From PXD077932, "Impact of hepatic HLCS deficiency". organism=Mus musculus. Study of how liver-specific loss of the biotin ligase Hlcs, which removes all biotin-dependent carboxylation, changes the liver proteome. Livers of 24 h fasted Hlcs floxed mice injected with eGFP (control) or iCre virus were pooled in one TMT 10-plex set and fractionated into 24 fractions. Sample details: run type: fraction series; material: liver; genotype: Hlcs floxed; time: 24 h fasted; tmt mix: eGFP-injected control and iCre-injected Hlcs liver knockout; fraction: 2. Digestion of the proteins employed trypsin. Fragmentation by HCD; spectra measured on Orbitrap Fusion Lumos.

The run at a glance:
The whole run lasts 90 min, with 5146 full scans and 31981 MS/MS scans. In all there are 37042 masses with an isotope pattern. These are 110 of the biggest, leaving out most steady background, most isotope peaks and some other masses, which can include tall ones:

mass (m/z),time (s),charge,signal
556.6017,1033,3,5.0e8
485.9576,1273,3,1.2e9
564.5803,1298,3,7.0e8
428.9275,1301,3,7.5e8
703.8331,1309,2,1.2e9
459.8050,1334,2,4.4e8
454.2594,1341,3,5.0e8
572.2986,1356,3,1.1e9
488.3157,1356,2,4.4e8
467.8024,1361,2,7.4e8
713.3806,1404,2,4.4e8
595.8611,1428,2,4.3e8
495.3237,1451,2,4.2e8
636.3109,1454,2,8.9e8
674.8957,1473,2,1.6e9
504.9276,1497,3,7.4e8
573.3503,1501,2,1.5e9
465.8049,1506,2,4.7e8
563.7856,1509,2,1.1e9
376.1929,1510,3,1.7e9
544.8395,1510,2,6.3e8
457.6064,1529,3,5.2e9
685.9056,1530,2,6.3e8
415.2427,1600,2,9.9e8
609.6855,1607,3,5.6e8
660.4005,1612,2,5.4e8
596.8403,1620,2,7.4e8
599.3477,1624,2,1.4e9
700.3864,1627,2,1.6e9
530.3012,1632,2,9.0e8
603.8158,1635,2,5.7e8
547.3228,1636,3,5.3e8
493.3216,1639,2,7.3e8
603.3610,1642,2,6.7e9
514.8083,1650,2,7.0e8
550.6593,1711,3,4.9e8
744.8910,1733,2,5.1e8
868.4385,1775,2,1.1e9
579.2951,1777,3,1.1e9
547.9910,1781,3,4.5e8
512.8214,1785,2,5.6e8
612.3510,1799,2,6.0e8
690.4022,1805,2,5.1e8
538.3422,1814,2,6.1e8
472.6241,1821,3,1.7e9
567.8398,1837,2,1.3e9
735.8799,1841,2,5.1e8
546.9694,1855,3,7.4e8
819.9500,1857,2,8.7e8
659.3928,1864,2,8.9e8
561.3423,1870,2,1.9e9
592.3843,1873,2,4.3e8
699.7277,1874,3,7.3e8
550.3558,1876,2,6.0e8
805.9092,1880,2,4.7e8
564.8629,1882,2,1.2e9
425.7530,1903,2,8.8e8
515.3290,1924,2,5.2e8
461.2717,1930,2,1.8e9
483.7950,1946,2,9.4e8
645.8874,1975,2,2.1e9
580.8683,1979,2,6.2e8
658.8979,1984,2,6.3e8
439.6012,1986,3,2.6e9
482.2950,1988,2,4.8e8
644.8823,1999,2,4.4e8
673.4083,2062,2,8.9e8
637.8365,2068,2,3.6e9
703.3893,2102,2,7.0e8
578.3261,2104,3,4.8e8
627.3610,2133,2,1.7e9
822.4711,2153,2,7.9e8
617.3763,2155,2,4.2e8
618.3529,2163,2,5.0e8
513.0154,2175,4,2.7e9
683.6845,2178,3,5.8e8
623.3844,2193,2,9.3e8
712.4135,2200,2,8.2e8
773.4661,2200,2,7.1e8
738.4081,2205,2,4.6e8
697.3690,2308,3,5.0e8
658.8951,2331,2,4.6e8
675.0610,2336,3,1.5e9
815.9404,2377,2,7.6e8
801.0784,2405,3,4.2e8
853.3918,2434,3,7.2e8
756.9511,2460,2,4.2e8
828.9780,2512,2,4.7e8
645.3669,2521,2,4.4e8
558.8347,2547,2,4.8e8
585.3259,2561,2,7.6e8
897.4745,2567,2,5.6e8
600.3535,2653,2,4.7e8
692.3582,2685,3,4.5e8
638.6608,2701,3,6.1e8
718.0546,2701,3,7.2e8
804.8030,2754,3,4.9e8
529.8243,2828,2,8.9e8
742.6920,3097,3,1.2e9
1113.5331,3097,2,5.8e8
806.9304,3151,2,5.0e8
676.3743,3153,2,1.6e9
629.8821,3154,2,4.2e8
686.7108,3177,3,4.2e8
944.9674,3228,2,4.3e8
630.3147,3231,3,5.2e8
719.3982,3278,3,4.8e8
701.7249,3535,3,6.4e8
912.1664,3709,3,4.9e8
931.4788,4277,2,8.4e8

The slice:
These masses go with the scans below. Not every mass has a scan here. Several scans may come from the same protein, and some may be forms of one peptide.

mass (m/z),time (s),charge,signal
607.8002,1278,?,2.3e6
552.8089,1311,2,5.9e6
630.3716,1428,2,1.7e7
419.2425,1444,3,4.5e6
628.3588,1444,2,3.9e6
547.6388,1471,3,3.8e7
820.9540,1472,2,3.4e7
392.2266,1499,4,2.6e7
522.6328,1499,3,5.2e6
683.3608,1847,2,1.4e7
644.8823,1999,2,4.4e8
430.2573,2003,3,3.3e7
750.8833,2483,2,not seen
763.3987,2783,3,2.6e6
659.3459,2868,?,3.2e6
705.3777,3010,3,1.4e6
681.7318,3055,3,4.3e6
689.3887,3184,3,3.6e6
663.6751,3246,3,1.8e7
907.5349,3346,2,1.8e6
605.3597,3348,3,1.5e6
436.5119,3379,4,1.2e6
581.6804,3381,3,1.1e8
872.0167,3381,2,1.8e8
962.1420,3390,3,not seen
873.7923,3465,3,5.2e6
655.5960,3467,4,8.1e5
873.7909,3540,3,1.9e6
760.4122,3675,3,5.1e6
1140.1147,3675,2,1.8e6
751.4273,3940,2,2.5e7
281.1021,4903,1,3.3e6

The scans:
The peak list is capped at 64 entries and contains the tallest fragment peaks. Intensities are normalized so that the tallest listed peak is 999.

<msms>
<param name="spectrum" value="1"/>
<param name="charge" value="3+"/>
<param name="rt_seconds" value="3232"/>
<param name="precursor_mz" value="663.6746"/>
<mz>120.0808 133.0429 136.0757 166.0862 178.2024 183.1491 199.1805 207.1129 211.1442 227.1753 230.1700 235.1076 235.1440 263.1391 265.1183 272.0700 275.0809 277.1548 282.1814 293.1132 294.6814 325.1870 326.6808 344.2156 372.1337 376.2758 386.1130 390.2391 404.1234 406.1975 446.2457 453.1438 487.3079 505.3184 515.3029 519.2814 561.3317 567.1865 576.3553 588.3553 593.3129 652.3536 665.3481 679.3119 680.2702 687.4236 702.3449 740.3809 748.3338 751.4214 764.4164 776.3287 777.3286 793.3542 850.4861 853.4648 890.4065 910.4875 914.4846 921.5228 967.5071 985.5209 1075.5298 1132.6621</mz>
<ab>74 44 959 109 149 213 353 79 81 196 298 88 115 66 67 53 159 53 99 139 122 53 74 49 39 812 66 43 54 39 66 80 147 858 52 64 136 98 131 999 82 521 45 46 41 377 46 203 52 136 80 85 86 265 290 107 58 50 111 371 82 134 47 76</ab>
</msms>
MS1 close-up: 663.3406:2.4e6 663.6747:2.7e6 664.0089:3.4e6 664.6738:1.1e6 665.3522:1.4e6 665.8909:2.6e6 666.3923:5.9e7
First choice: (+229.16)-TDFFIGGEEGMAEK(+229.16) (0.99)
Assigned peaks:
y1 +K(+229.16) 376.28
y2 +E 505.32
y3 +A 576.36
y5 +GM 764.42
b2 +(+229.16)-TD 446.25
b3 +F 593.31
b4 +F 740.38
b5 +I 853.46
b6 +G 910.49
b7 +G 967.51
y2-H2O 487.31
immonium F 120.08
cleaved tag 230.17

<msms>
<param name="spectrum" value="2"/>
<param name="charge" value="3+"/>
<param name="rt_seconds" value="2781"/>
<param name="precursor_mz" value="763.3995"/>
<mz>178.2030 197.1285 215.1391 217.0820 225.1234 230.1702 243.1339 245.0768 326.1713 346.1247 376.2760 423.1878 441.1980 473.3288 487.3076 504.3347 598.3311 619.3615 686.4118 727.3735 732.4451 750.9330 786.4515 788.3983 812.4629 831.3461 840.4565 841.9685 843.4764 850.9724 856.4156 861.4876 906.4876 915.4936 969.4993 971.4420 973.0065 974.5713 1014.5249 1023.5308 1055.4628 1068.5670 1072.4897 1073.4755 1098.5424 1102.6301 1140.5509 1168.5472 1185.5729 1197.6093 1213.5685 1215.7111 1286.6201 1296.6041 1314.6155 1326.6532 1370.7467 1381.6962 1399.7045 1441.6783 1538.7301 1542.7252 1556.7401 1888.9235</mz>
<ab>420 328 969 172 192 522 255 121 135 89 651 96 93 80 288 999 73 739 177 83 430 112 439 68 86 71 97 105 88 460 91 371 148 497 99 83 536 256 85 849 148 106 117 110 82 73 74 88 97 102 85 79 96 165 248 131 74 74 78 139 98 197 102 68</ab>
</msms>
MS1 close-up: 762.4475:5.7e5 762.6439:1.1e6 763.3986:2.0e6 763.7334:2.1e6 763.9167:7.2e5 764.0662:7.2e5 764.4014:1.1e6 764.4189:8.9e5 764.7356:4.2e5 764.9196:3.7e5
First choice: ELTDEEAERLQLEIDQK(+229.16) (0.99)
Assigned peaks:
y1 +K(+229.16) 376.28
y2 +Q 504.33
y3 +D 619.36
y4 +I 732.45
y5 +E 861.49
y6 +L 974.57
y7 +Q 1102.63
y8 +L 1215.71
y9^2 +R 686.41
y10^2 +E 750.93
y11^2 +A 786.45
y12^2 +E 850.97
y13^2 +E 915.49
y14^2 +D 973.01
y15^2 +T 1023.53
b2 +EL 243.13
b9 1073.48
b11 +LQ 1314.62
b13 +LE 1556.74
y2-NH3 487.31
y5-H2O 843.48
y12-H2O^2 841.97
y13-H2O^2 906.49
y15-H2O^2 1014.52
b2-H2O 225.12
b3-H2O 326.17
b4-H2O 441.20
b9-H2O 1055.46
b10-H2O 1168.55
b11-H2O 1296.60
b13-H2O 1538.73
a2 215.14
a11 1286.62
TD internal 217.08
DE internal 245.08
TDE internal 346.12
cleaved tag 230.17

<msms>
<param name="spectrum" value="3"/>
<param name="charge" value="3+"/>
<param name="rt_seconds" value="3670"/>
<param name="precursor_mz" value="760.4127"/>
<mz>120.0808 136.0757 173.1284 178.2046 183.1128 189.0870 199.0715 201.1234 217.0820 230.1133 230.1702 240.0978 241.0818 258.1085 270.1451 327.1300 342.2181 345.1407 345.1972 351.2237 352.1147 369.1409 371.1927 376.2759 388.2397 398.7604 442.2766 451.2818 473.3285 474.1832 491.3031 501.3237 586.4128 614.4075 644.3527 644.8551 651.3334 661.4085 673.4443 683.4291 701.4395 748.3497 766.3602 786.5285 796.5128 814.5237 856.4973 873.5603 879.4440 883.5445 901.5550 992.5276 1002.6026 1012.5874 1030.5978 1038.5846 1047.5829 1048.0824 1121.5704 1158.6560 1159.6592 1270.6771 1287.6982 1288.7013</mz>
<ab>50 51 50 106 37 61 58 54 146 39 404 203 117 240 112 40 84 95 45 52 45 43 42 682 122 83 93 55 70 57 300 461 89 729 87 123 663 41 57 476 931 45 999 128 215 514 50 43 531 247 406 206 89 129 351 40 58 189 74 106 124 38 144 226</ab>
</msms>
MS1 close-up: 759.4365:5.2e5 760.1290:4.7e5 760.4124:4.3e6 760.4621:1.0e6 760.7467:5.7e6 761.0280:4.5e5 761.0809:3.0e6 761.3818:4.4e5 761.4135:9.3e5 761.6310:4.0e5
First choice: (+229.16)-GTLLSLSEQELLDC(+57.02)DK(+229.16) (0.99)
Assigned peaks:
y1 +K(+229.16) 376.28
y2 +D 491.30
y3 +C(+57.02) 651.33
y4 +D 766.36
y5 +L 879.44
y6 +L 992.53
y7 +E 1121.57
b2 +(+229.16)-GT 388.24
b3 +L 501.32
b4 +L 614.41
b5 +S 701.44
b6 +L 814.52
b7 +S 901.56
b8 +E 1030.60
b9 +Q 1158.66
b10 +E 1287.70
y4-H2O 748.35
b5-H2O 683.43
b6-H2O 796.51
b7-H2O 883.54
b8-H2O 1012.59
b10-NH3 1270.68
a3 473.33
a4 586.41
a5 673.44
a6 786.53
a7 873.56
a8 1002.60
LS-CO internal 173.13
LS-H2O internal 183.11
SE-CO internal 189.09
SE-H2O internal 199.07
LS internal 201.12
SE internal 217.08
EQ-CO internal 230.11
EQ-H2O internal 240.10
EQ internal 258.11
SEQ-H2O internal 327.13
SEQ internal 345.14
QEL internal 371.19
SEQE internal 474.18
cleaved tag 230.17
b9 iso1 1159.66
b10 iso1 1288.70

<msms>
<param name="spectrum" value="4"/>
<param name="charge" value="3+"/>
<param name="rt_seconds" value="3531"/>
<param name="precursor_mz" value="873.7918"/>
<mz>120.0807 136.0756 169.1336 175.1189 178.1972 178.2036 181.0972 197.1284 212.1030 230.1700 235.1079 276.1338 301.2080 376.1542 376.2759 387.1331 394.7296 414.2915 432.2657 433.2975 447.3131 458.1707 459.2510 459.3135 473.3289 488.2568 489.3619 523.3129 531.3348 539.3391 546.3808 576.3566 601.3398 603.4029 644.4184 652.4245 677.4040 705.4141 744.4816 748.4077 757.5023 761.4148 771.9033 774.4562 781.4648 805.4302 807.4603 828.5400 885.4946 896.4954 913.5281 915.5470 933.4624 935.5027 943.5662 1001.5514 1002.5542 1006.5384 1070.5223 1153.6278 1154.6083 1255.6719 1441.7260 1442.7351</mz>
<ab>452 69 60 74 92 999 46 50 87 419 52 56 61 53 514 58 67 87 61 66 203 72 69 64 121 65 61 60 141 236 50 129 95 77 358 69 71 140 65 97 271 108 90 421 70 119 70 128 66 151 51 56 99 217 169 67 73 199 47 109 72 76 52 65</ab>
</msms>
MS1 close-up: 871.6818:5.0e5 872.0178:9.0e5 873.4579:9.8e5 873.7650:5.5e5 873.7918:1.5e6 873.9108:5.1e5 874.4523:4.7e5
First choice: (+229.16)-TTVLLADM(+15.99)NDFGTVN(+0.98)EIYK(+229.16) (0.99)
Assigned peaks:
y1 +K(+229.16) 376.28
y2 +Y 539.34
y3 +I 652.42
y4 +E 781.46
y5 +N(+0.98) 896.50
y8 +GTV 1153.63
b2 +(+229.16)-TT 432.27
b3 +V 531.33
b4 +L 644.42
b5 +L 757.50
b6 +A 828.54
b7 +D 943.57
b10-CH4SO 1255.67
immonium F 120.08
immonium Y 136.08
cleaved tag 230.17

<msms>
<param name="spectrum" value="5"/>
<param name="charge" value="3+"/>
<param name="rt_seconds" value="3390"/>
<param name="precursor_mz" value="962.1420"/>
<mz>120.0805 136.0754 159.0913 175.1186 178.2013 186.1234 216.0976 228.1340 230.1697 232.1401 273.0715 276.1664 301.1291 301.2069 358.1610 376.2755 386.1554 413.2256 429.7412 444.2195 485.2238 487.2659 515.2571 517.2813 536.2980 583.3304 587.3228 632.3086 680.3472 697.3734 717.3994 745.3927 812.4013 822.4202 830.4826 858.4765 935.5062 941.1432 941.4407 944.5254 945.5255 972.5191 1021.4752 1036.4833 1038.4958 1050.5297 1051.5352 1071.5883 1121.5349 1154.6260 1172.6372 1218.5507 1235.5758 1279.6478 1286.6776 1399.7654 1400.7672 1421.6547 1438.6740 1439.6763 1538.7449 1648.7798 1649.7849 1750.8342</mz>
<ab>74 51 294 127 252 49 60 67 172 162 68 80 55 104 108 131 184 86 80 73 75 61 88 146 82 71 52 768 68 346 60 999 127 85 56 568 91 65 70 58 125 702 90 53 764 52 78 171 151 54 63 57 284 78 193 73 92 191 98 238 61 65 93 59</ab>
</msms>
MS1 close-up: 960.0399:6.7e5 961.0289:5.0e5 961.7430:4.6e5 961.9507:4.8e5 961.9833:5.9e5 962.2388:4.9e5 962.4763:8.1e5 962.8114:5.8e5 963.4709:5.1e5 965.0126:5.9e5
First choice: (+229.16)-ATDDLINVTGGLWNM(+15.99)PEDNGLHTR (0.99)
Assigned peaks:
y1 +R 175.12
y2 +T 276.17
y3 +H 413.23
y5 +GL 583.33
y6 +N 697.37
y7 +D 812.40
y8 +E 941.44
y9 +P 1038.50
b1 +(+229.16)-A 301.21
b3 +TD 517.28
b4 +D 632.31
b5 +L 745.39
b6 +I 858.48
b7 +N 972.52
b8 +V 1071.59
b9 +T 1172.64
b11 +GG 1286.68
b12 +L 1399.77
y6-NH3 680.35
y9-NH3 1021.48
y10-CH4SO 1121.53
y11-CH4SO 1235.58
y12-CH4SO 1421.65
y15-CH4SO 1648.78
b9-H2O 1154.63
a5 717.40
a6 830.48
a7 944.53
TGG internal 216.10
IN internal 228.13
WN internal 301.13
immonium W 159.09
cleaved tag 230.17
b12 iso1 1400.77
y15-CH4SO iso1 1649.78

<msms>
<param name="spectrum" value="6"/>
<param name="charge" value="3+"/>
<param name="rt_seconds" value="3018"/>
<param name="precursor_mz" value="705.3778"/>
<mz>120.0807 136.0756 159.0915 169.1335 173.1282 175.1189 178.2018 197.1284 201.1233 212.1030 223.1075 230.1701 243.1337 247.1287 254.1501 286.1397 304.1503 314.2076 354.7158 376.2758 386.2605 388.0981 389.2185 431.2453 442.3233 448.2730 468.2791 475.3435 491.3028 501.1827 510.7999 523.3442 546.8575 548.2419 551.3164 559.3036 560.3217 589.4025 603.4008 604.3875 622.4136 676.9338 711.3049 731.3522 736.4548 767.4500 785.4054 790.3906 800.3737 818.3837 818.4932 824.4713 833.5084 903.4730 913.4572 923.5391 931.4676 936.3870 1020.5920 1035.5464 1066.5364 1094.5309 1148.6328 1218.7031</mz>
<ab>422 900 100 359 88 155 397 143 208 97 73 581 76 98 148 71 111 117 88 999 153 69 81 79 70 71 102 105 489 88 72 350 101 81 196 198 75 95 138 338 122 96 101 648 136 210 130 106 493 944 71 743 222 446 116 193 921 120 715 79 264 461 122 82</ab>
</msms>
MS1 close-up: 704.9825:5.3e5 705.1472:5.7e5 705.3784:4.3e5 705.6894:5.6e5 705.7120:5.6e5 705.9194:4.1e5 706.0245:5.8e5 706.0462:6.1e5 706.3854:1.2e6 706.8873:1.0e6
First choice: (+229.16)-GSGQGDSLYPVGYLDK(+229.16) (0.99)
Assigned peaks:
y1 +K(+229.16) 376.28
y2 +D 491.30
y3 +L 604.39
y4 +Y 767.45
y5 +G 824.47
y6 +V 923.54
y7 +P 1020.59
y7^2 510.80
b3 +(+229.16)-GSG 431.25
b4 +Q 559.30
b6 +GD 731.35
b7 +S 818.38
b8 +L 931.47
b9 +Y 1094.53
b7-H2O 800.37
b8-H2O 913.46
a7 790.39
a8 903.47
a9 1066.54
PV-CO internal 169.13
SL-CO internal 173.13
PV internal 197.13
SL internal 201.12
PVG internal 254.15
immonium Y 136.08
cleaved tag 230.17

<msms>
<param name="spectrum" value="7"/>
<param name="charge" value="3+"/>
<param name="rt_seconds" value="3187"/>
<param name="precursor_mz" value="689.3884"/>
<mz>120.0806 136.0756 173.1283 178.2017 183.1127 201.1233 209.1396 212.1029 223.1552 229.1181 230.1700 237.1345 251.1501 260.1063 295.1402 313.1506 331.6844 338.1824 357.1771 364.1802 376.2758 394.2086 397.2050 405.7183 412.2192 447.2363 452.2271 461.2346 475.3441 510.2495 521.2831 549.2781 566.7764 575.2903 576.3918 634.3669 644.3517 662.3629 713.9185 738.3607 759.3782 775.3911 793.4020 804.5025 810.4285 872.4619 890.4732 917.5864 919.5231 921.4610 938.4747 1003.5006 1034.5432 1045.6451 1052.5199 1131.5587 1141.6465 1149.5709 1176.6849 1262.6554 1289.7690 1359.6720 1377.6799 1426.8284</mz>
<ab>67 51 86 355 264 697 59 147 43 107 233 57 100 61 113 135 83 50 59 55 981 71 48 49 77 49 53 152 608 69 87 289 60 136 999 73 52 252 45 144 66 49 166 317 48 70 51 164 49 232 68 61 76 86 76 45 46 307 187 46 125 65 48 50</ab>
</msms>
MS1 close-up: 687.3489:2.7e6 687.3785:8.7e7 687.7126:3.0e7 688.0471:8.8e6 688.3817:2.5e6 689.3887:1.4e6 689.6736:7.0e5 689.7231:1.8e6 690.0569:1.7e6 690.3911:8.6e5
First choice: EVPNTVHLMQLDITVK(+229.16) (0.99)
Assigned peaks:
y1 +K(+229.16) 376.28
y2 +V 475.34
y3 +T 576.39
y5 +DI 804.50
y6 +L 917.59
y7 +Q 1045.65
y8 +M 1176.68
y9 +L 1289.77
y10 +H 1426.83
y10^2 713.92
y14^2 919.52
b2 +EV 229.12
b8 890.47
b10 +MQ 1149.57
b10^2 575.29
b11 +L 1262.66
b12 +D 1377.68
b7-H2O 759.38
b8-H2O 872.46
b9-H2O 1003.50
b10-H2O 1131.56
b10-NH3^2 566.78
b12-H2O 1359.67
a2 201.12
VH-CO internal 209.14
PN internal 212.10
HL-CO internal 223.16
VH internal 237.13
HL internal 251.15
MQ internal 260.11
PNT-H2O internal 295.14
PNT internal 313.15
TVH internal 338.18
QLD internal 357.18
VPNT internal 412.22
NTVH internal 452.23
HLMQ internal 510.25
PNTVH internal 549.28
PNTVHL internal 662.36
cleaved tag 230.17

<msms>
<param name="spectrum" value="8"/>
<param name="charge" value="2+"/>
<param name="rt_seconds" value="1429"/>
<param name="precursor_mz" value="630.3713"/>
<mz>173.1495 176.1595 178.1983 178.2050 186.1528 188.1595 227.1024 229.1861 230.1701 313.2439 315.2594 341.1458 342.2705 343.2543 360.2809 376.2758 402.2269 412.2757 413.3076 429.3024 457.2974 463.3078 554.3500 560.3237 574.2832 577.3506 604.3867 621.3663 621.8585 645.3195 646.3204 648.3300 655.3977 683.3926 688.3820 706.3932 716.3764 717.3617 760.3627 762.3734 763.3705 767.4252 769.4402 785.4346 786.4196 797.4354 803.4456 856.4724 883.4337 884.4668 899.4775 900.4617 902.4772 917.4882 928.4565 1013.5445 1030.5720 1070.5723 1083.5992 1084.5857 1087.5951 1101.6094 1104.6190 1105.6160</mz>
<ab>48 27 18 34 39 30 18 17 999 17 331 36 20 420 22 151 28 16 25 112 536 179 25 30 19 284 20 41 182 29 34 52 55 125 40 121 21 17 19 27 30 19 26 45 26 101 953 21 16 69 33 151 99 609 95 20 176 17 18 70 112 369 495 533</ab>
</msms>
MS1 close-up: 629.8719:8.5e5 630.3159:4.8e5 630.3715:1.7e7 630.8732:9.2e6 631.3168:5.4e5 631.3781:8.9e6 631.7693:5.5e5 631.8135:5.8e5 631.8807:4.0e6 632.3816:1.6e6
First choice: (+229.16)-INPENSK(+229.16) (0.99)
Assigned peaks:
y1 +K(+229.16) 376.28
y2 +S 463.31
y3 +N 577.35
y4 +E 706.39
y5 +P 803.45
y5^2 402.23
y6 +N 917.49
b1 +(+229.16)-I 343.25
b2 +N 457.30
b3 +P 554.35
b4 +E 683.39
b5 +N 797.44
b6 +S 884.47
y3-NH3 560.32
y4-H2O 688.38
y5-H2O 785.43
y5-NH3 786.42
y6-H2O 899.48
y6-NH3 900.46
a1 315.26
a2 429.30
a4 655.40
a5 769.44
a6 856.47
p-H2O^2 621.37
p-NH3^2 621.86
PE internal 227.10
NPE internal 341.15
cleaved tag 230.17

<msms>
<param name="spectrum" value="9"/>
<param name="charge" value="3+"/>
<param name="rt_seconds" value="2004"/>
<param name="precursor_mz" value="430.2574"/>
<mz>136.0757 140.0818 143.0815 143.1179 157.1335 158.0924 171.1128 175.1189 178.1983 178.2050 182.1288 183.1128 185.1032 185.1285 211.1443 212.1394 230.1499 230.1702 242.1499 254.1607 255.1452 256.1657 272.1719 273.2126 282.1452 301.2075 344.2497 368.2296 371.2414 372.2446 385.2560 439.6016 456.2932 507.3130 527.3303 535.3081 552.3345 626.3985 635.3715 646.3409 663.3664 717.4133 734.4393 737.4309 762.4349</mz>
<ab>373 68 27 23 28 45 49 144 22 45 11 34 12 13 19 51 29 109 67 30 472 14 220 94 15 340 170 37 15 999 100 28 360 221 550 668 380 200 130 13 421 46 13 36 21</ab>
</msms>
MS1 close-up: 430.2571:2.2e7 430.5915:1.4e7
First choice: (+229.16)-AAYQVAALPR (0.99)
Assigned peaks:
y1 +R 175.12
y2 +P 272.17
y3 +L 385.26
y4 +A 456.29
y5 +A 527.33
y6 +V 626.40
b1 +(+229.16)-A 301.21
b2 +A 372.24
b3 +Y 535.31
b4 +Q 663.37
b5 +V 762.43
y1-NH3 158.09
y2-H2O 254.16
y2-NH3 255.15
y3-NH3 368.23
y7-NH3 737.43
b4-NH3 646.34
a1 273.21
a2 344.25
a3 507.31
a4 635.37
a5 734.44
AA internal 143.08
VA-CO internal 143.12
AL-CO internal 157.13
VA internal 171.11
AL internal 185.13
LP internal 211.14
VAA internal 242.15
AAL internal 256.17
immonium Y 136.08
cleaved tag 230.17

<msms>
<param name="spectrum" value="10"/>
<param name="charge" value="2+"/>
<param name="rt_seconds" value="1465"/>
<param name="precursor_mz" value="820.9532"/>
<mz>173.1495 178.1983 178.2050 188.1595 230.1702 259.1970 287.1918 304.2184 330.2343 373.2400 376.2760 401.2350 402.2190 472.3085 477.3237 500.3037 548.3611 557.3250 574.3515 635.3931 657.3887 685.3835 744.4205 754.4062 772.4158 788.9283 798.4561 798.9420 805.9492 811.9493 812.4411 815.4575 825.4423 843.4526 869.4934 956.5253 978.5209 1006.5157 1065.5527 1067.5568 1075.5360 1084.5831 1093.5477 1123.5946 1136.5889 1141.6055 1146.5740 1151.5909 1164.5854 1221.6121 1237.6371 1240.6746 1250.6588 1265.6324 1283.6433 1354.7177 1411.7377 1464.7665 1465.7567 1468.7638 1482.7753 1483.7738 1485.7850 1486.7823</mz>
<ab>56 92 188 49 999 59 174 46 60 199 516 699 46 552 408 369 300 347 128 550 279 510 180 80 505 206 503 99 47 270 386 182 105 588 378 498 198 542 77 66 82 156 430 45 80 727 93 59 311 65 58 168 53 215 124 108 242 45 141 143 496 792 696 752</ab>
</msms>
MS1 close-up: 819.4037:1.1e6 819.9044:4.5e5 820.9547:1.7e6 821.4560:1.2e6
First choice: (+229.16)-GNVGQSAYSATK(+229.16) (0.99)
Assigned peaks:
y1 +K(+229.16) 376.28
y2 +T 477.32
y3 +A 548.36
y4 +S 635.39
y5 +Y 798.46
y6 +A 869.49
y7 +S 956.53
y8 +Q 1084.58
y9 +G 1141.61
y10 +V 1240.67
y11 +N 1354.72
b1 +(+229.16)-G 287.19
b2 +N 401.24
b3 +V 500.30
b4 +G 557.33
b5 +Q 685.38
b6 +S 772.42
b7 +A 843.45
b8 +Y 1006.52
b9 +S 1093.55
b10 +A 1164.59
b11 +T 1265.63
y8-NH3 1067.56
y9-H2O 1123.59
b6-H2O 754.41
b7-H2O 825.44
b9-H2O 1075.54
b10-H2O 1146.57
a1 259.20
a2 373.24
a3 472.31
a5 657.39
a6 744.42
a7 815.46
a8 978.52
a9 1065.55
a10 1136.59
a11 1237.64
p-H2O^2 811.95
p-NH3^2 812.44
cleaved tag 230.17

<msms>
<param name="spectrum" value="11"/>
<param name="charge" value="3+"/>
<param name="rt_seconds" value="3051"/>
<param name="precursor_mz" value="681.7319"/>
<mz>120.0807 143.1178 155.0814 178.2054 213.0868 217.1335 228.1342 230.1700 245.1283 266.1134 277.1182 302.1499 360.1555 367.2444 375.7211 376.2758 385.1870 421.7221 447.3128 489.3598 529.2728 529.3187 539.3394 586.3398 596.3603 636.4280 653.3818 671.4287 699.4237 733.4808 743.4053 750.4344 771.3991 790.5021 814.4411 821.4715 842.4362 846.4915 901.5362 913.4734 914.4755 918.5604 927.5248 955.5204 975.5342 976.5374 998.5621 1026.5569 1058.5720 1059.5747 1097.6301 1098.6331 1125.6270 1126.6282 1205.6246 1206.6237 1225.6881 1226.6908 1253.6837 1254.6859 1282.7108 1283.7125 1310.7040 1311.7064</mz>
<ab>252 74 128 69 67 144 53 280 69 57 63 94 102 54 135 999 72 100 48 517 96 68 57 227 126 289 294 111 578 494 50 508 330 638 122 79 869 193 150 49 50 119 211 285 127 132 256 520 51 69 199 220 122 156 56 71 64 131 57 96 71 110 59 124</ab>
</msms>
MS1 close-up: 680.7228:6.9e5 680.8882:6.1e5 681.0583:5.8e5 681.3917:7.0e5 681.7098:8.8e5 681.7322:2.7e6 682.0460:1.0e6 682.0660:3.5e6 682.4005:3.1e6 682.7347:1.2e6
First choice: GSRVEIEAIAVQGPFIK(+229.16) (0.99)
Assigned peaks:
y1 +K(+229.16) 376.28
y2 +I 489.36
y3 +F 636.43
y4 +P 733.48
y4^2 367.24
y5 +G 790.50
y6 +Q 918.56
b5 529.27
b7 +IE 771.40
b8 +A 842.44
b8^2 421.72
b9 +I 955.52
b10 +A 1026.56
b11 +V 1125.63
b12 +Q 1253.68
b13 +G 1310.70
y6-NH3 901.54
a7 743.41
a8 814.44
a9 927.52
a10 998.56
a11 1097.63
a12 1225.69
a13 1282.71
GP internal 155.08
PF-CO internal 217.13
VQ internal 228.13
PF internal 245.13
GPF internal 302.15
immonium F 120.08
cleaved tag 230.17
a11 iso1 1098.63
b11 iso1 1126.63
a13 iso1 1283.71

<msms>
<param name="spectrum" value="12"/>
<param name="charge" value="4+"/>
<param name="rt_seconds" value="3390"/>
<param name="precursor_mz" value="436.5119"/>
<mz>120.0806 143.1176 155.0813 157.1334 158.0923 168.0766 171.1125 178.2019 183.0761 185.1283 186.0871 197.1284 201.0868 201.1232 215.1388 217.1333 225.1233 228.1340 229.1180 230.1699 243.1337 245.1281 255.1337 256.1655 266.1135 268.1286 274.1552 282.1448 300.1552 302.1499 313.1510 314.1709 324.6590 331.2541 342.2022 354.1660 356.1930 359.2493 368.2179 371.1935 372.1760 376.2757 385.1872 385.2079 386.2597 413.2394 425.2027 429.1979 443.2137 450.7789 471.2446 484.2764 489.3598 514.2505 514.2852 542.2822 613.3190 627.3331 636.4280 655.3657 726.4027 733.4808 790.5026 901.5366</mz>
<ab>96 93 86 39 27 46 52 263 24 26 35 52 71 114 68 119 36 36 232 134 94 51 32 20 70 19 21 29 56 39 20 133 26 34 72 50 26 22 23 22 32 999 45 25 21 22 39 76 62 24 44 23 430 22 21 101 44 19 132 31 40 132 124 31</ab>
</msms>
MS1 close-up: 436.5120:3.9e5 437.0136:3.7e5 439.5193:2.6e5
Against scan 11, the neutral mass is about 300.16 Da lighter. Shared peaks include that scan's y1, y2, y3, y4 and y5. Shifted by that mass: scan 11's b5 to 229.12 (b2 here), b7 to 471.24 (b4 here), b8 to 542.28 (b5 here), b9 to 655.37 (b6 here), b10 to 726.40 (b7 here).
First choice: VEIEAIAVQGPFIK(+229.16) (0.99)
Assigned peaks:
y1 +K(+229.16) 376.28
y2 +I 489.36
y3 +F 636.43
y4 +P 733.48
y5 +G 790.50
b2 +VE 229.12
b3 +I 342.20
b4 +E 471.24
b5 +A 542.28
b6 +I 655.37
b7 +A 726.40
y1-NH3 359.25
y6-NH3 901.54
a2 201.12
a5 514.29
AV-CO internal 143.12
GP internal 155.08
AI-CO internal 157.13
QG-CO internal 158.09
AV internal 171.11
EA-H2O internal 183.08
AI internal 185.13
QG internal 186.09
EA internal 201.09
EI-CO internal 215.14
PF-CO internal 217.13
EI-H2O internal 225.12
VQ internal 228.13
EI internal 243.13
PF internal 245.13
AIA internal 256.17
GPF internal 302.15
IEA internal 314.17
EIE-H2O internal 354.17
AVQG internal 356.19
EIE internal 372.18
EAIA internal 385.21
EIEA internal 443.21
immonium F 120.08
cleaved tag 230.17

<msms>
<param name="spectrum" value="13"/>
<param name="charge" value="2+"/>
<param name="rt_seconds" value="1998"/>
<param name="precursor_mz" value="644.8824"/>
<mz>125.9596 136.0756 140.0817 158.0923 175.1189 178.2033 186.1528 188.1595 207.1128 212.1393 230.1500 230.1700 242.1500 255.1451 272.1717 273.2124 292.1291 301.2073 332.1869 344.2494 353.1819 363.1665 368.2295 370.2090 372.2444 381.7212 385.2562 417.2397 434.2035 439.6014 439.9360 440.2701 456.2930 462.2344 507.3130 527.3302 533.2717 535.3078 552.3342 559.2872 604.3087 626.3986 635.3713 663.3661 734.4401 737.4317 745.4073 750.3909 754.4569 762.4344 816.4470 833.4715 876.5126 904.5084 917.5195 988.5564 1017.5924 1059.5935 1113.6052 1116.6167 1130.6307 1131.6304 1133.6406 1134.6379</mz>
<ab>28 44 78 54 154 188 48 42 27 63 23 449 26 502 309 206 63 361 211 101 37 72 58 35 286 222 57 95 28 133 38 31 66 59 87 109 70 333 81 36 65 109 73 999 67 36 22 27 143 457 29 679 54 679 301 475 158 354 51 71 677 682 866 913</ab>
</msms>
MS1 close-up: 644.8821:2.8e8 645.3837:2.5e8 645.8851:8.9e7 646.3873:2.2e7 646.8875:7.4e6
Same neutral mass as scan 9, in a different charge state and at about the same time. The peaks in common include that scan's b4, b5, y1, y2, y3, y4, y5 and y6.
First choice: (+229.16)-AAYQVAALPR (0.99)
Assigned peaks:
y1 +R 175.12
y2 +P 272.17
y3 +L 385.26
y4 +A 456.29
y5 +A 527.33
y6 +V 626.40
y7 +Q 754.46
y8 +Y 917.52
y9 +A 988.56
b1 +(+229.16)-A 301.21
b2 +A 372.24
b3 +Y 535.31
b4 +Q 663.37
b5 +V 762.43
b6 +A 833.47
b7 +A 904.51
b8 +L 1017.59
y1-NH3 158.09
y2-NH3 255.15
y3-NH3 368.23
y7-NH3 737.43
b5-NH3 745.41
b6-NH3 816.45
a1 273.21
a2 344.25
a3 507.31
a4 635.37
a5 734.44
a7 876.51
VAA internal 242.15
YQ internal 292.13
AYQ internal 363.17
QVAA internal 370.21
AYQV internal 462.23
immonium Y 136.08
cleaved tag 230.17

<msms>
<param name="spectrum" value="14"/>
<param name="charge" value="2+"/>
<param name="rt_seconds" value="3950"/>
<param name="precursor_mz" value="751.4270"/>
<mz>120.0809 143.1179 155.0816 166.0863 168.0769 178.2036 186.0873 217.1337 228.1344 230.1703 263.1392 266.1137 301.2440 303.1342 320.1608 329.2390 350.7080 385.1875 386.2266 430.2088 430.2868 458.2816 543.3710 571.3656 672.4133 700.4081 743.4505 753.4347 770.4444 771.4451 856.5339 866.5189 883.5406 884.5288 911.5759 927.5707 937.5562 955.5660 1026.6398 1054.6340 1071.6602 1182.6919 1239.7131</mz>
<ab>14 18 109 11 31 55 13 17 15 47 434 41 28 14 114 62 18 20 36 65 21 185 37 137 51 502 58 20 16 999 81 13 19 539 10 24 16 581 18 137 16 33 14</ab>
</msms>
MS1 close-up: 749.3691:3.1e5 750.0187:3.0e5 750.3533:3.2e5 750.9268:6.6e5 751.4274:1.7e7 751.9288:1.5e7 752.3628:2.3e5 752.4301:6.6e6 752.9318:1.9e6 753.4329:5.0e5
First choice: (+229.16)-VEIEAIAVQGPF (0.99)
Assigned peaks:
y1 +F 166.09
y2 +P 263.14
y3 +G 320.16
b1 +(+229.16)-V 329.24
b2 +E 458.28
b3 +I 571.37
b4 +E 700.41
b5 +A 771.45
b6 +I 884.53
b7 +A 955.57
b8 +V 1054.63
b9 +Q 1182.69
b10 +G 1239.71
y4-H2O 430.21
b5-H2O 753.43
b6-H2O 866.52
b7-H2O 937.56
a1 301.24
a2 430.29
a3 543.37
a4 672.41
a5 743.45
a6 856.53
a7 927.57
a8 1026.64
GP internal 155.08
QG internal 186.09
VQ internal 228.13
immonium F 120.08
cleaved tag 230.17

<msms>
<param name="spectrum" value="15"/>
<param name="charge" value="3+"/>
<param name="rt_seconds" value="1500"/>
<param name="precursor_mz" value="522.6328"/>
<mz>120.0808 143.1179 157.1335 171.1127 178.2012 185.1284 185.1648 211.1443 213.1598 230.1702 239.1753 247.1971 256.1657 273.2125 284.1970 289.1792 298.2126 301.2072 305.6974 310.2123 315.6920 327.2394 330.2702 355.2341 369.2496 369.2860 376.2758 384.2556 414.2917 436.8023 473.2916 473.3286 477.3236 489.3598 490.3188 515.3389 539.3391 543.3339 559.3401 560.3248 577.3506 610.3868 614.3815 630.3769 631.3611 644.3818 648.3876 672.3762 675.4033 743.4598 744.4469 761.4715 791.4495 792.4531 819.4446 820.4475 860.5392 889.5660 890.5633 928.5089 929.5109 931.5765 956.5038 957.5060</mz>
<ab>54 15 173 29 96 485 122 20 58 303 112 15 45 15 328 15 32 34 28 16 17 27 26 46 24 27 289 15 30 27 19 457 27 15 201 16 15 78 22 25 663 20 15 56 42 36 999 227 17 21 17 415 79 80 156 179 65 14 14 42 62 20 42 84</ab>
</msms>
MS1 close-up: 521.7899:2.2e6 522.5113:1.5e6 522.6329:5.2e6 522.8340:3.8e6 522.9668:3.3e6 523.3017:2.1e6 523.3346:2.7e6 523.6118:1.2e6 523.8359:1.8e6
First choice: (+229.16)-ALEEFHHPK(+229.16) (0.99)
Assigned peaks:
y1 +K(+229.16) 376.28
y2 +P 473.33
y3 +H 610.39
y3^2 305.70
b1 +(+229.16)-A 301.21
b2 +L 414.29
b3 +E 543.33
b4 +E 672.38
b5 +F 819.44
b6 +H 956.50
a1 273.21
a3 515.34
a4 644.38
a5 791.45
a6 928.51
immonium F 120.08
cleaved tag 230.17
a5 iso1 792.45

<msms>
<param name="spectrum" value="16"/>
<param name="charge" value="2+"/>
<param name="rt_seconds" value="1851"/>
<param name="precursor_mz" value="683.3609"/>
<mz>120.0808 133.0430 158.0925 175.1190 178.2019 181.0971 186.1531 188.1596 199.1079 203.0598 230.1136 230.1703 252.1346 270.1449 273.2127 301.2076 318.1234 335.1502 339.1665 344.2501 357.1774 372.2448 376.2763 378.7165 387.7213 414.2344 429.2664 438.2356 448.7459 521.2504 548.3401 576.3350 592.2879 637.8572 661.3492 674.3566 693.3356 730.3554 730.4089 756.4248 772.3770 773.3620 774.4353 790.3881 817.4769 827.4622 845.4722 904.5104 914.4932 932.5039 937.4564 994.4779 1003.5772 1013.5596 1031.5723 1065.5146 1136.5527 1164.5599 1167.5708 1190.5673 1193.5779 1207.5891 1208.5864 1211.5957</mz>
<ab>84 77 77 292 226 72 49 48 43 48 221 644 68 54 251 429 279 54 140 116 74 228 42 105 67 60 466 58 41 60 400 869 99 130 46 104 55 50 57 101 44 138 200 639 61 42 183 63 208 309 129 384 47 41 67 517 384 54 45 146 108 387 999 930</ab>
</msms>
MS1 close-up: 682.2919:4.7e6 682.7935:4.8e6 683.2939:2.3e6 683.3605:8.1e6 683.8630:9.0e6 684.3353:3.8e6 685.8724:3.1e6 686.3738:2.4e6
First choice: (+229.16)-AAGFPTASVC(+57.02)R (0.99)
Assigned peaks:
y1 +R 175.12
y2 +C(+57.02) 335.15
y4 +SV 521.25
y5 +A 592.29
y6 +T 693.34
y7 +P 790.39
y8 +F 937.46
y9 +G 994.48
y10 +A 1065.51
b1 +(+229.16)-A 301.21
b2 +A 372.24
b3 +G 429.27
b4 +F 576.34
b6 +PT 774.44
b7 +A 845.47
b8 +S 932.50
b9 +V 1031.57
y1-NH3 158.09
y2-NH3 318.12
y7-H2O 772.38
y7-NH3 773.36
b6-H2O 756.42
b7-H2O 827.46
b8-H2O 914.49
b9-H2O 1013.56
a1 273.21
a2 344.25
a4 548.34
a7 817.48
a8 904.51
a9 1003.58
p-H2O^2 674.36
PT-H2O internal 181.10
PT internal 199.11
PTA-H2O internal 252.13
PTA internal 270.14
PTAS internal 357.18
immonium F 120.08
immonium C(cam) 133.04
cleaved tag 230.17

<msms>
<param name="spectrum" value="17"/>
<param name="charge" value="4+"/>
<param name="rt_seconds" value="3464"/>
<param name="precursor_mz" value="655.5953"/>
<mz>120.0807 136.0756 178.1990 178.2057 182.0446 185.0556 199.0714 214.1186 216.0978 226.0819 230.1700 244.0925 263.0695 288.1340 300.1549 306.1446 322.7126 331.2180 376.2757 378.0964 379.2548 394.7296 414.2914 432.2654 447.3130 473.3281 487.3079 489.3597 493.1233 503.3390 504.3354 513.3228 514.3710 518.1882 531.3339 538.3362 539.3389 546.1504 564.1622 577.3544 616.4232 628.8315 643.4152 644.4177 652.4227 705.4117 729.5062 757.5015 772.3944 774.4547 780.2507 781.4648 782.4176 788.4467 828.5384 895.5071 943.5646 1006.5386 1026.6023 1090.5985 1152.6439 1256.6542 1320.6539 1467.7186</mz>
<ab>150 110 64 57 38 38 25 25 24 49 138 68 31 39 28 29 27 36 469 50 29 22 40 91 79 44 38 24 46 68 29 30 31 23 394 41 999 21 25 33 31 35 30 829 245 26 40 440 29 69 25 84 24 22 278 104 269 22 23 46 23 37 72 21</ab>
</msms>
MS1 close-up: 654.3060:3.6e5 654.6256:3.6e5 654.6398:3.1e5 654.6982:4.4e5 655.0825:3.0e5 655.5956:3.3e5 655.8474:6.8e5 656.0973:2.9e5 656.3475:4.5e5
The same neutral mass as scan 4, in a different charge state. A modification may sit on another residue here, which would move the fragments between the two sites. Recurring here: that scan's b4, b5, b6, b7, y1, y2, y3 and y4.
First choice: (+229.16)-TTVLLADM(+15.99)N(+0.98)DFGTVNEIYK(+229.16) (0.95)
Assigned peaks:
y1 +K(+229.16) 376.28
y2 +Y 539.34
y3 +I 652.42
y4 +E 781.46
y5 +N 895.51
y8 +GTV 1152.64
b1 +(+229.16)-T 331.22
b2 +T 432.27
b3 +V 531.33
b4 +L 644.42
b5 +L 757.50
b6 +A 828.54
b7 +D 943.56
b8 +M(+15.99) 1090.60
b10 +N(+0.98)D 1320.65
b11 +F 1467.72
b3-H2O 513.32
b8-CH4SO 1026.60
b10-CH4SO 1256.65
a3 503.34
a4 616.42
a5 729.51
VN internal 214.12
NE-CO internal 216.10
NE-H2O internal 226.08
NE internal 244.09
DM(+15.99) internal 263.07
FGT-H2O internal 288.13
LAD internal 300.15
FGT internal 306.14
DM(+15.99)N(+0.98) internal 378.10
DM(+15.99)N(+0.98)D internal 493.12
immonium F 120.08
immonium Y 136.08
cleaved tag 230.17

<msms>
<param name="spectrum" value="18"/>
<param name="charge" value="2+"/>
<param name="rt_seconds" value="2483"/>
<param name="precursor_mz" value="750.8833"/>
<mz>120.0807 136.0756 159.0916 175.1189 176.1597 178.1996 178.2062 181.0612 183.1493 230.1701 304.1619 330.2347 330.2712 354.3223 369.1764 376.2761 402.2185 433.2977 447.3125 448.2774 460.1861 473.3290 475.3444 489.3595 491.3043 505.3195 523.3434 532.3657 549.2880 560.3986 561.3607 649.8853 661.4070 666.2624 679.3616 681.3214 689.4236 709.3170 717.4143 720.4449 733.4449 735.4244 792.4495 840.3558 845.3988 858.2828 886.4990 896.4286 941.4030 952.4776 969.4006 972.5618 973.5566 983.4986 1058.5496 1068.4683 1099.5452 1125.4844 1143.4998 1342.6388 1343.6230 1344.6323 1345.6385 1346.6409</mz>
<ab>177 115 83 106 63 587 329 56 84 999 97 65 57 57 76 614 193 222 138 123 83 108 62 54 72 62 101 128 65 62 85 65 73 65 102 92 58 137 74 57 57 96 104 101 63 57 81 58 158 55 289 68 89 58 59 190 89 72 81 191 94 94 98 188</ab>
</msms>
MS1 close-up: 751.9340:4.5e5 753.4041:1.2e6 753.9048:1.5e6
First choice: (+229.16)-GDFC(+57.02)MEVGK(+229.16) (0.99)
Assigned peaks:
y1 +K(+229.16) 376.28
y2 +G 433.30
y3 +V 532.37
y4 +E 661.41
y5 +M 792.45
y6 +C(+57.02) 952.48
y7 +F 1099.55
b2 +(+229.16)-GD 402.22
b3 +F 549.29
b4 +C(+57.02) 709.32
b5 +M 840.36
b6 +E 969.40
b7 +V 1068.47
b8 +G 1125.48
a4 681.32
a6 941.40
immonium F 120.08
cleaved tag 230.17

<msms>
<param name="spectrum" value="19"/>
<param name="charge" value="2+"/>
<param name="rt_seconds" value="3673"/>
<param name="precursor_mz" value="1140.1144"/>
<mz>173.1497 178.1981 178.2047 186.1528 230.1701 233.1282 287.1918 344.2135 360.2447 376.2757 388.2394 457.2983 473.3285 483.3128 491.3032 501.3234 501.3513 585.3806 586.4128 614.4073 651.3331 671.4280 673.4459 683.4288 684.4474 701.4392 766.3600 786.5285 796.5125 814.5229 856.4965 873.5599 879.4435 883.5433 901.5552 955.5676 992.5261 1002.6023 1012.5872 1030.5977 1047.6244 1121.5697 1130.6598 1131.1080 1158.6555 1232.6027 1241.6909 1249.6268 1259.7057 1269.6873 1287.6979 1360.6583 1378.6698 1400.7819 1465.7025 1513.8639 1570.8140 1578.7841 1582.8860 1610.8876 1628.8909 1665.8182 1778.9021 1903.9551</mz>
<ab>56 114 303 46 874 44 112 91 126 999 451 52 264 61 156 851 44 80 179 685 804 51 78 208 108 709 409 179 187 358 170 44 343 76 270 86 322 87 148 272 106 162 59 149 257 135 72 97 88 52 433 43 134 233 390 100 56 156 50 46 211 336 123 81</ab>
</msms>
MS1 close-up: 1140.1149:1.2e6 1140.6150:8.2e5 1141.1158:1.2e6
Same neutral mass as scan 3, at another charge and at about the same time. Shared peaks include scan 3's b10, y1, y2, y3, y4, y5, y6 and y7.
First choice: (+229.16)-GTLLSLSEQELLDC(+57.02)DK(+229.16) (0.99)
Assigned peaks:
y1 +K(+229.16) 376.28
y2 +D 491.30
y3 +C(+57.02) 651.33
y4 +D 766.36
y5 +L 879.44
y6 +L 992.53
y7 +E 1121.57
y8 +Q 1249.63
y9 +E 1378.67
y10 +S 1465.70
y11 +L 1578.78
y12 +S 1665.82
y13 +L 1778.90
b1 +(+229.16)-G 287.19
b2 +T 388.24
b3 +L 501.32
b4 +L 614.41
b5 +S 701.44
b6 +L 814.52
b7 +S 901.56
b8 +E 1030.60
b9 +Q 1158.66
b10 +E 1287.70
b11 +L 1400.78
b12 +L 1513.86
b13 +D 1628.89
b15 +C(+57.02)D 1903.96
y8-NH3 1232.60
y9-H2O 1360.66
b3-H2O 483.31
b5-H2O 683.43
b6-H2O 796.51
b7-H2O 883.54
b8-H2O 1012.59
b10-H2O 1269.69
b13-H2O 1610.89
a2 360.24
a3 473.33
a4 586.41
a5 673.45
a6 786.53
a7 873.56
a8 1002.60
a9 1130.66
a10 1259.71
p-H2O^2 1131.11
cleaved tag 230.17

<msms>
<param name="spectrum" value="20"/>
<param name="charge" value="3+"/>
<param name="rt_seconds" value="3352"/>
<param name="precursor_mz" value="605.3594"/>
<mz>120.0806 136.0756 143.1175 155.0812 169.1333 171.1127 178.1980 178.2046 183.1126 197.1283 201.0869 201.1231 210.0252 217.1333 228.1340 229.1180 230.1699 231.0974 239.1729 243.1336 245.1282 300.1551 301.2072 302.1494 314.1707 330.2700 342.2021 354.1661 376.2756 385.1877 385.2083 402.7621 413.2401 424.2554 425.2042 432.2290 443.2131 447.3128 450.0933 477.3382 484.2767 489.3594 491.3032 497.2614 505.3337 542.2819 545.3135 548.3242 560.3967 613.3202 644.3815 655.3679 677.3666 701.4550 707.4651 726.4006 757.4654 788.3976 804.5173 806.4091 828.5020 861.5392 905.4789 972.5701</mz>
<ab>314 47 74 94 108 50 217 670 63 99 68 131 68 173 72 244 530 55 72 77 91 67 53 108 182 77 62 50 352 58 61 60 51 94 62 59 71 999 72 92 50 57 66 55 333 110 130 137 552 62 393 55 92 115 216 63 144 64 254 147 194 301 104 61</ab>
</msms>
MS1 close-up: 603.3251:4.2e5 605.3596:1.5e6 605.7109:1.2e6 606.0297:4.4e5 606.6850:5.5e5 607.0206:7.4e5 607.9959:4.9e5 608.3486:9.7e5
Against scan 12, the neutral mass is about 71.04 Da heavier. Shared peaks include that scan's b2, b3, b5, b6 and b7. Shifted by that mass: scan 12's y1 to 447.31 (y2 here), y2 to 560.40 (y3 here), y3 to 707.47 (y4 here), y4 to 804.52 (y5 here), y5 to 861.54 (y6 here).
First choice: VEIEAIAVQGPFIK(+229.16)A (0.99)
Assigned peaks:
y2 +K(+229.16)A 447.31
y3 +I 560.40
y4 +F 707.47
y5 +P 804.52
y5^2 402.76
y6 +G 861.54
b2 +VE 229.12
b3 +I 342.20
b5 +EA 542.28
b6 +I 655.37
b7 +A 726.40
y7-NH3 972.57
a2 201.12
GPF internal 302.15
IEA internal 314.17
EAIA internal 385.21
EIEA internal 443.21
immonium F 120.08
cleaved tag 230.17

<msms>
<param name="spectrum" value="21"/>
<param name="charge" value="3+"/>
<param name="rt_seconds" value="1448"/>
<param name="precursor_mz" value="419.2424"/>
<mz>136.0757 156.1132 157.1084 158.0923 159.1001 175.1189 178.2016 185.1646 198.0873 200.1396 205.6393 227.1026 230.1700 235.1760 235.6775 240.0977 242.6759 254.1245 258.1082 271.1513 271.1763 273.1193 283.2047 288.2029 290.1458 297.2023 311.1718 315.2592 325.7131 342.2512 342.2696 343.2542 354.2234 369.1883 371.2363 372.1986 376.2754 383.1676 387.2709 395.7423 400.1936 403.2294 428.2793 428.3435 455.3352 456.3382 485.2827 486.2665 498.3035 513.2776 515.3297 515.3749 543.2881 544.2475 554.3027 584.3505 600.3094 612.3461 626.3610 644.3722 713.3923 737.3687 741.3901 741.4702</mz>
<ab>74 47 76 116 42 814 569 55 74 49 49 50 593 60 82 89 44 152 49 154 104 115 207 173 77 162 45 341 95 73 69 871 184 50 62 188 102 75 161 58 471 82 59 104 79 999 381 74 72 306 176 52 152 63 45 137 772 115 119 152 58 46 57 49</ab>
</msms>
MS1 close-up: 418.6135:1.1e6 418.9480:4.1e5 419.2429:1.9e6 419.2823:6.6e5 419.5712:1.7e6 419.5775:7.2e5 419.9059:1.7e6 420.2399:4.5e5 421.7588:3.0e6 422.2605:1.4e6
First choice: NREIVEQVIR (0.99)
Assigned peaks:
y1 +R 175.12
y2 +I 288.20
y3 +V 387.27
y4 +Q 515.33
y5 +E 644.37
b2 +NR 271.15
b3 +E 400.19
b4 +I 513.28
b5 +V 612.35
b6 +E 741.39
y1-H2O 157.11
y1-NH3 158.09
y2-NH3 271.18
y4-NH3 498.30
y5-H2O 626.36
b2-NH3 254.12
b3-NH3 383.17
a3 372.20
a4 485.28
a5 584.35
a6 713.39

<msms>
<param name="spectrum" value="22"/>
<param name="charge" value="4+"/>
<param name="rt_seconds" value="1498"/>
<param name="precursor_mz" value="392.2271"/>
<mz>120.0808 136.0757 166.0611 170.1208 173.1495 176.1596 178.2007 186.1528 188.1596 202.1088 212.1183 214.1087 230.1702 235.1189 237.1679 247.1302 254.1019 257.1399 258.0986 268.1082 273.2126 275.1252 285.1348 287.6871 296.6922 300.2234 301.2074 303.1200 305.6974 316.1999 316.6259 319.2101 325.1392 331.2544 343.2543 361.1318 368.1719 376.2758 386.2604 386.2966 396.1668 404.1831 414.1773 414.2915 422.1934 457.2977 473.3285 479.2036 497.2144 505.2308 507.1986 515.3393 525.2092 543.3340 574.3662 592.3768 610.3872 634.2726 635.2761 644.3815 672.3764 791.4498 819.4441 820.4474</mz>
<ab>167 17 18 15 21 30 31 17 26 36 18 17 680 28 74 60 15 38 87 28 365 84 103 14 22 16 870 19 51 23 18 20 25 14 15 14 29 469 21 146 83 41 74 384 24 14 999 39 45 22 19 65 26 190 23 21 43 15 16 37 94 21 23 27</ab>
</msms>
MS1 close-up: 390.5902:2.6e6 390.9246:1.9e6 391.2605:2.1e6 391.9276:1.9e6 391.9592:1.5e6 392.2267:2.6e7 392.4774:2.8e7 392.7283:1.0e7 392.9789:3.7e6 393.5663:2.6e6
Same neutral mass as scan 15, at another charge and at about the same time. The peaks in common include scan 15's b2, b3, b4, b5, y1, y2, y3 and y3^2.
First choice: (+229.16)-ALEEFHHPK(+229.16) (0.99)
Assigned peaks:
y1 +K(+229.16) 376.28
y2 +P 473.33
y2^2 237.17
y3 +H 610.39
y3^2 305.70
b1 +(+229.16)-A 301.21
b2 +L 414.29
b3 +E 543.33
b4 +E 672.38
b5 +F 819.44
y3-H2O 592.38
a1 273.21
a2 386.30
a3 515.34
a4 644.38
a5 791.45
HP internal 235.12
HH-CO internal 247.13
FH-CO internal 257.14
HH internal 275.13
FH internal 285.13
EFH-H2O internal 396.17
EFH internal 414.18
FHH internal 422.19
immonium F 120.08
cleaved tag 230.17

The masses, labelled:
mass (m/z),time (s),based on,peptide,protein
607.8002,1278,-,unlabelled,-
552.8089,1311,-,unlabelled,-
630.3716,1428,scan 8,(+229.16)-INPENSK(+229.16),Nudc
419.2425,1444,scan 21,NREIVEQVIR,Hykk
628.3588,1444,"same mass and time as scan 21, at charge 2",NREIVEQVIR,Hykk
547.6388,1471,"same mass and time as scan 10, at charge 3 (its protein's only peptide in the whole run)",(+229.16)-GNVGQSAYSATK(+229.16),Cbr4 (rests on one peptide)
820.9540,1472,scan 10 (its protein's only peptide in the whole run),(+229.16)-GNVGQSAYSATK(+229.16),Cbr4 (rests on one peptide)
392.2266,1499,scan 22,(+229.16)-ALEEFHHPK(+229.16),Hykk
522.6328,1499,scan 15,(+229.16)-ALEEFHHPK(+229.16),Hykk
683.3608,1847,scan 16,(+229.16)-AAGFPTASVC(+57.02)R,Hykk
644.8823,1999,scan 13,(+229.16)-AAYQVAALPR,Rida
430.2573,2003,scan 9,(+229.16)-AAYQVAALPR,Rida
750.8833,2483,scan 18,(+229.16)-GDFC(+57.02)MEVGK(+229.16),Nme3
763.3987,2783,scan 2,ELTDEEAERLQLEIDQK(+229.16),Nudc
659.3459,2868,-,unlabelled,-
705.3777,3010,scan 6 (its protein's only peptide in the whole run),(+229.16)-GSGQGDSLYPVGYLDK(+229.16),Emc4 (rests on one peptide)
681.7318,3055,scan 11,GSRVEIEAIAVQGPFIK(+229.16),Rida
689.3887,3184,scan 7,EVPNTVHLMQLDITVK(+229.16),Ndufa6
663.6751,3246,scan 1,(+229.16)-TDFFIGGEEGMAEK(+229.16),Nudc
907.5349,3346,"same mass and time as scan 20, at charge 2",VEIEAIAVQGPFIK(+229.16)A,Rida
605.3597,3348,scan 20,VEIEAIAVQGPFIK(+229.16)A,Rida
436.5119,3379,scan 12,VEIEAIAVQGPFIK(+229.16),Rida
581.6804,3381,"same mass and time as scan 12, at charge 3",VEIEAIAVQGPFIK(+229.16),Rida
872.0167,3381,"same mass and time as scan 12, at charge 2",VEIEAIAVQGPFIK(+229.16),Rida
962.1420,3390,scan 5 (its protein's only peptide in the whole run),(+229.16)-ATDDLINVTGGLWNM(+15.99)PEDNGLHTR,Dbr1 (rests on one peptide)
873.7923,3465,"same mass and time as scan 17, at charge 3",(+229.16)-TTVLLADM(+15.99)N(+0.98)DFGTVNEIYK(+229.16),Rida
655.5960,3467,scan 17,(+229.16)-TTVLLADM(+15.99)N(+0.98)DFGTVNEIYK(+229.16),Rida
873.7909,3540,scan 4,(+229.16)-TTVLLADM(+15.99)NDFGTVN(+0.98)EIYK(+229.16),Rida
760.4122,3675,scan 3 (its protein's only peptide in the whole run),(+229.16)-GTLLSLSEQELLDC(+57.02)DK(+229.16),Ctsf (rests on one peptide)
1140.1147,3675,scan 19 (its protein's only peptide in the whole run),(+229.16)-GTLLSLSEQELLDC(+57.02)DK(+229.16),Ctsf (rests on one peptide)
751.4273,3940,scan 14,(+229.16)-VEIEAIAVQGPF,Rida
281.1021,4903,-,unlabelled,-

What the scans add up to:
- Scans 1, 2 and 8: 3 peptides of Nuclear migration protein nudC (Nudc, O35685). These scans cover residues 40-53, 106-122 and 270-276 of its 332 residues.
- Scans 4, 9, 11, 12, 13, 14, 17 and 20: 6 peptides of 2-iminobutanoate/2-iminopropanoate deaminase (Rida, P52760). These scans cover residues 79-97 and 108-135 of its 135 residues.
- Scans 15, 16, 21 and 22: 3 peptides of Hydroxylysine kinase (Hykk, Q5U5V2). These scans cover residues 93-103, 160-168 and 199-208 of its 376 residues.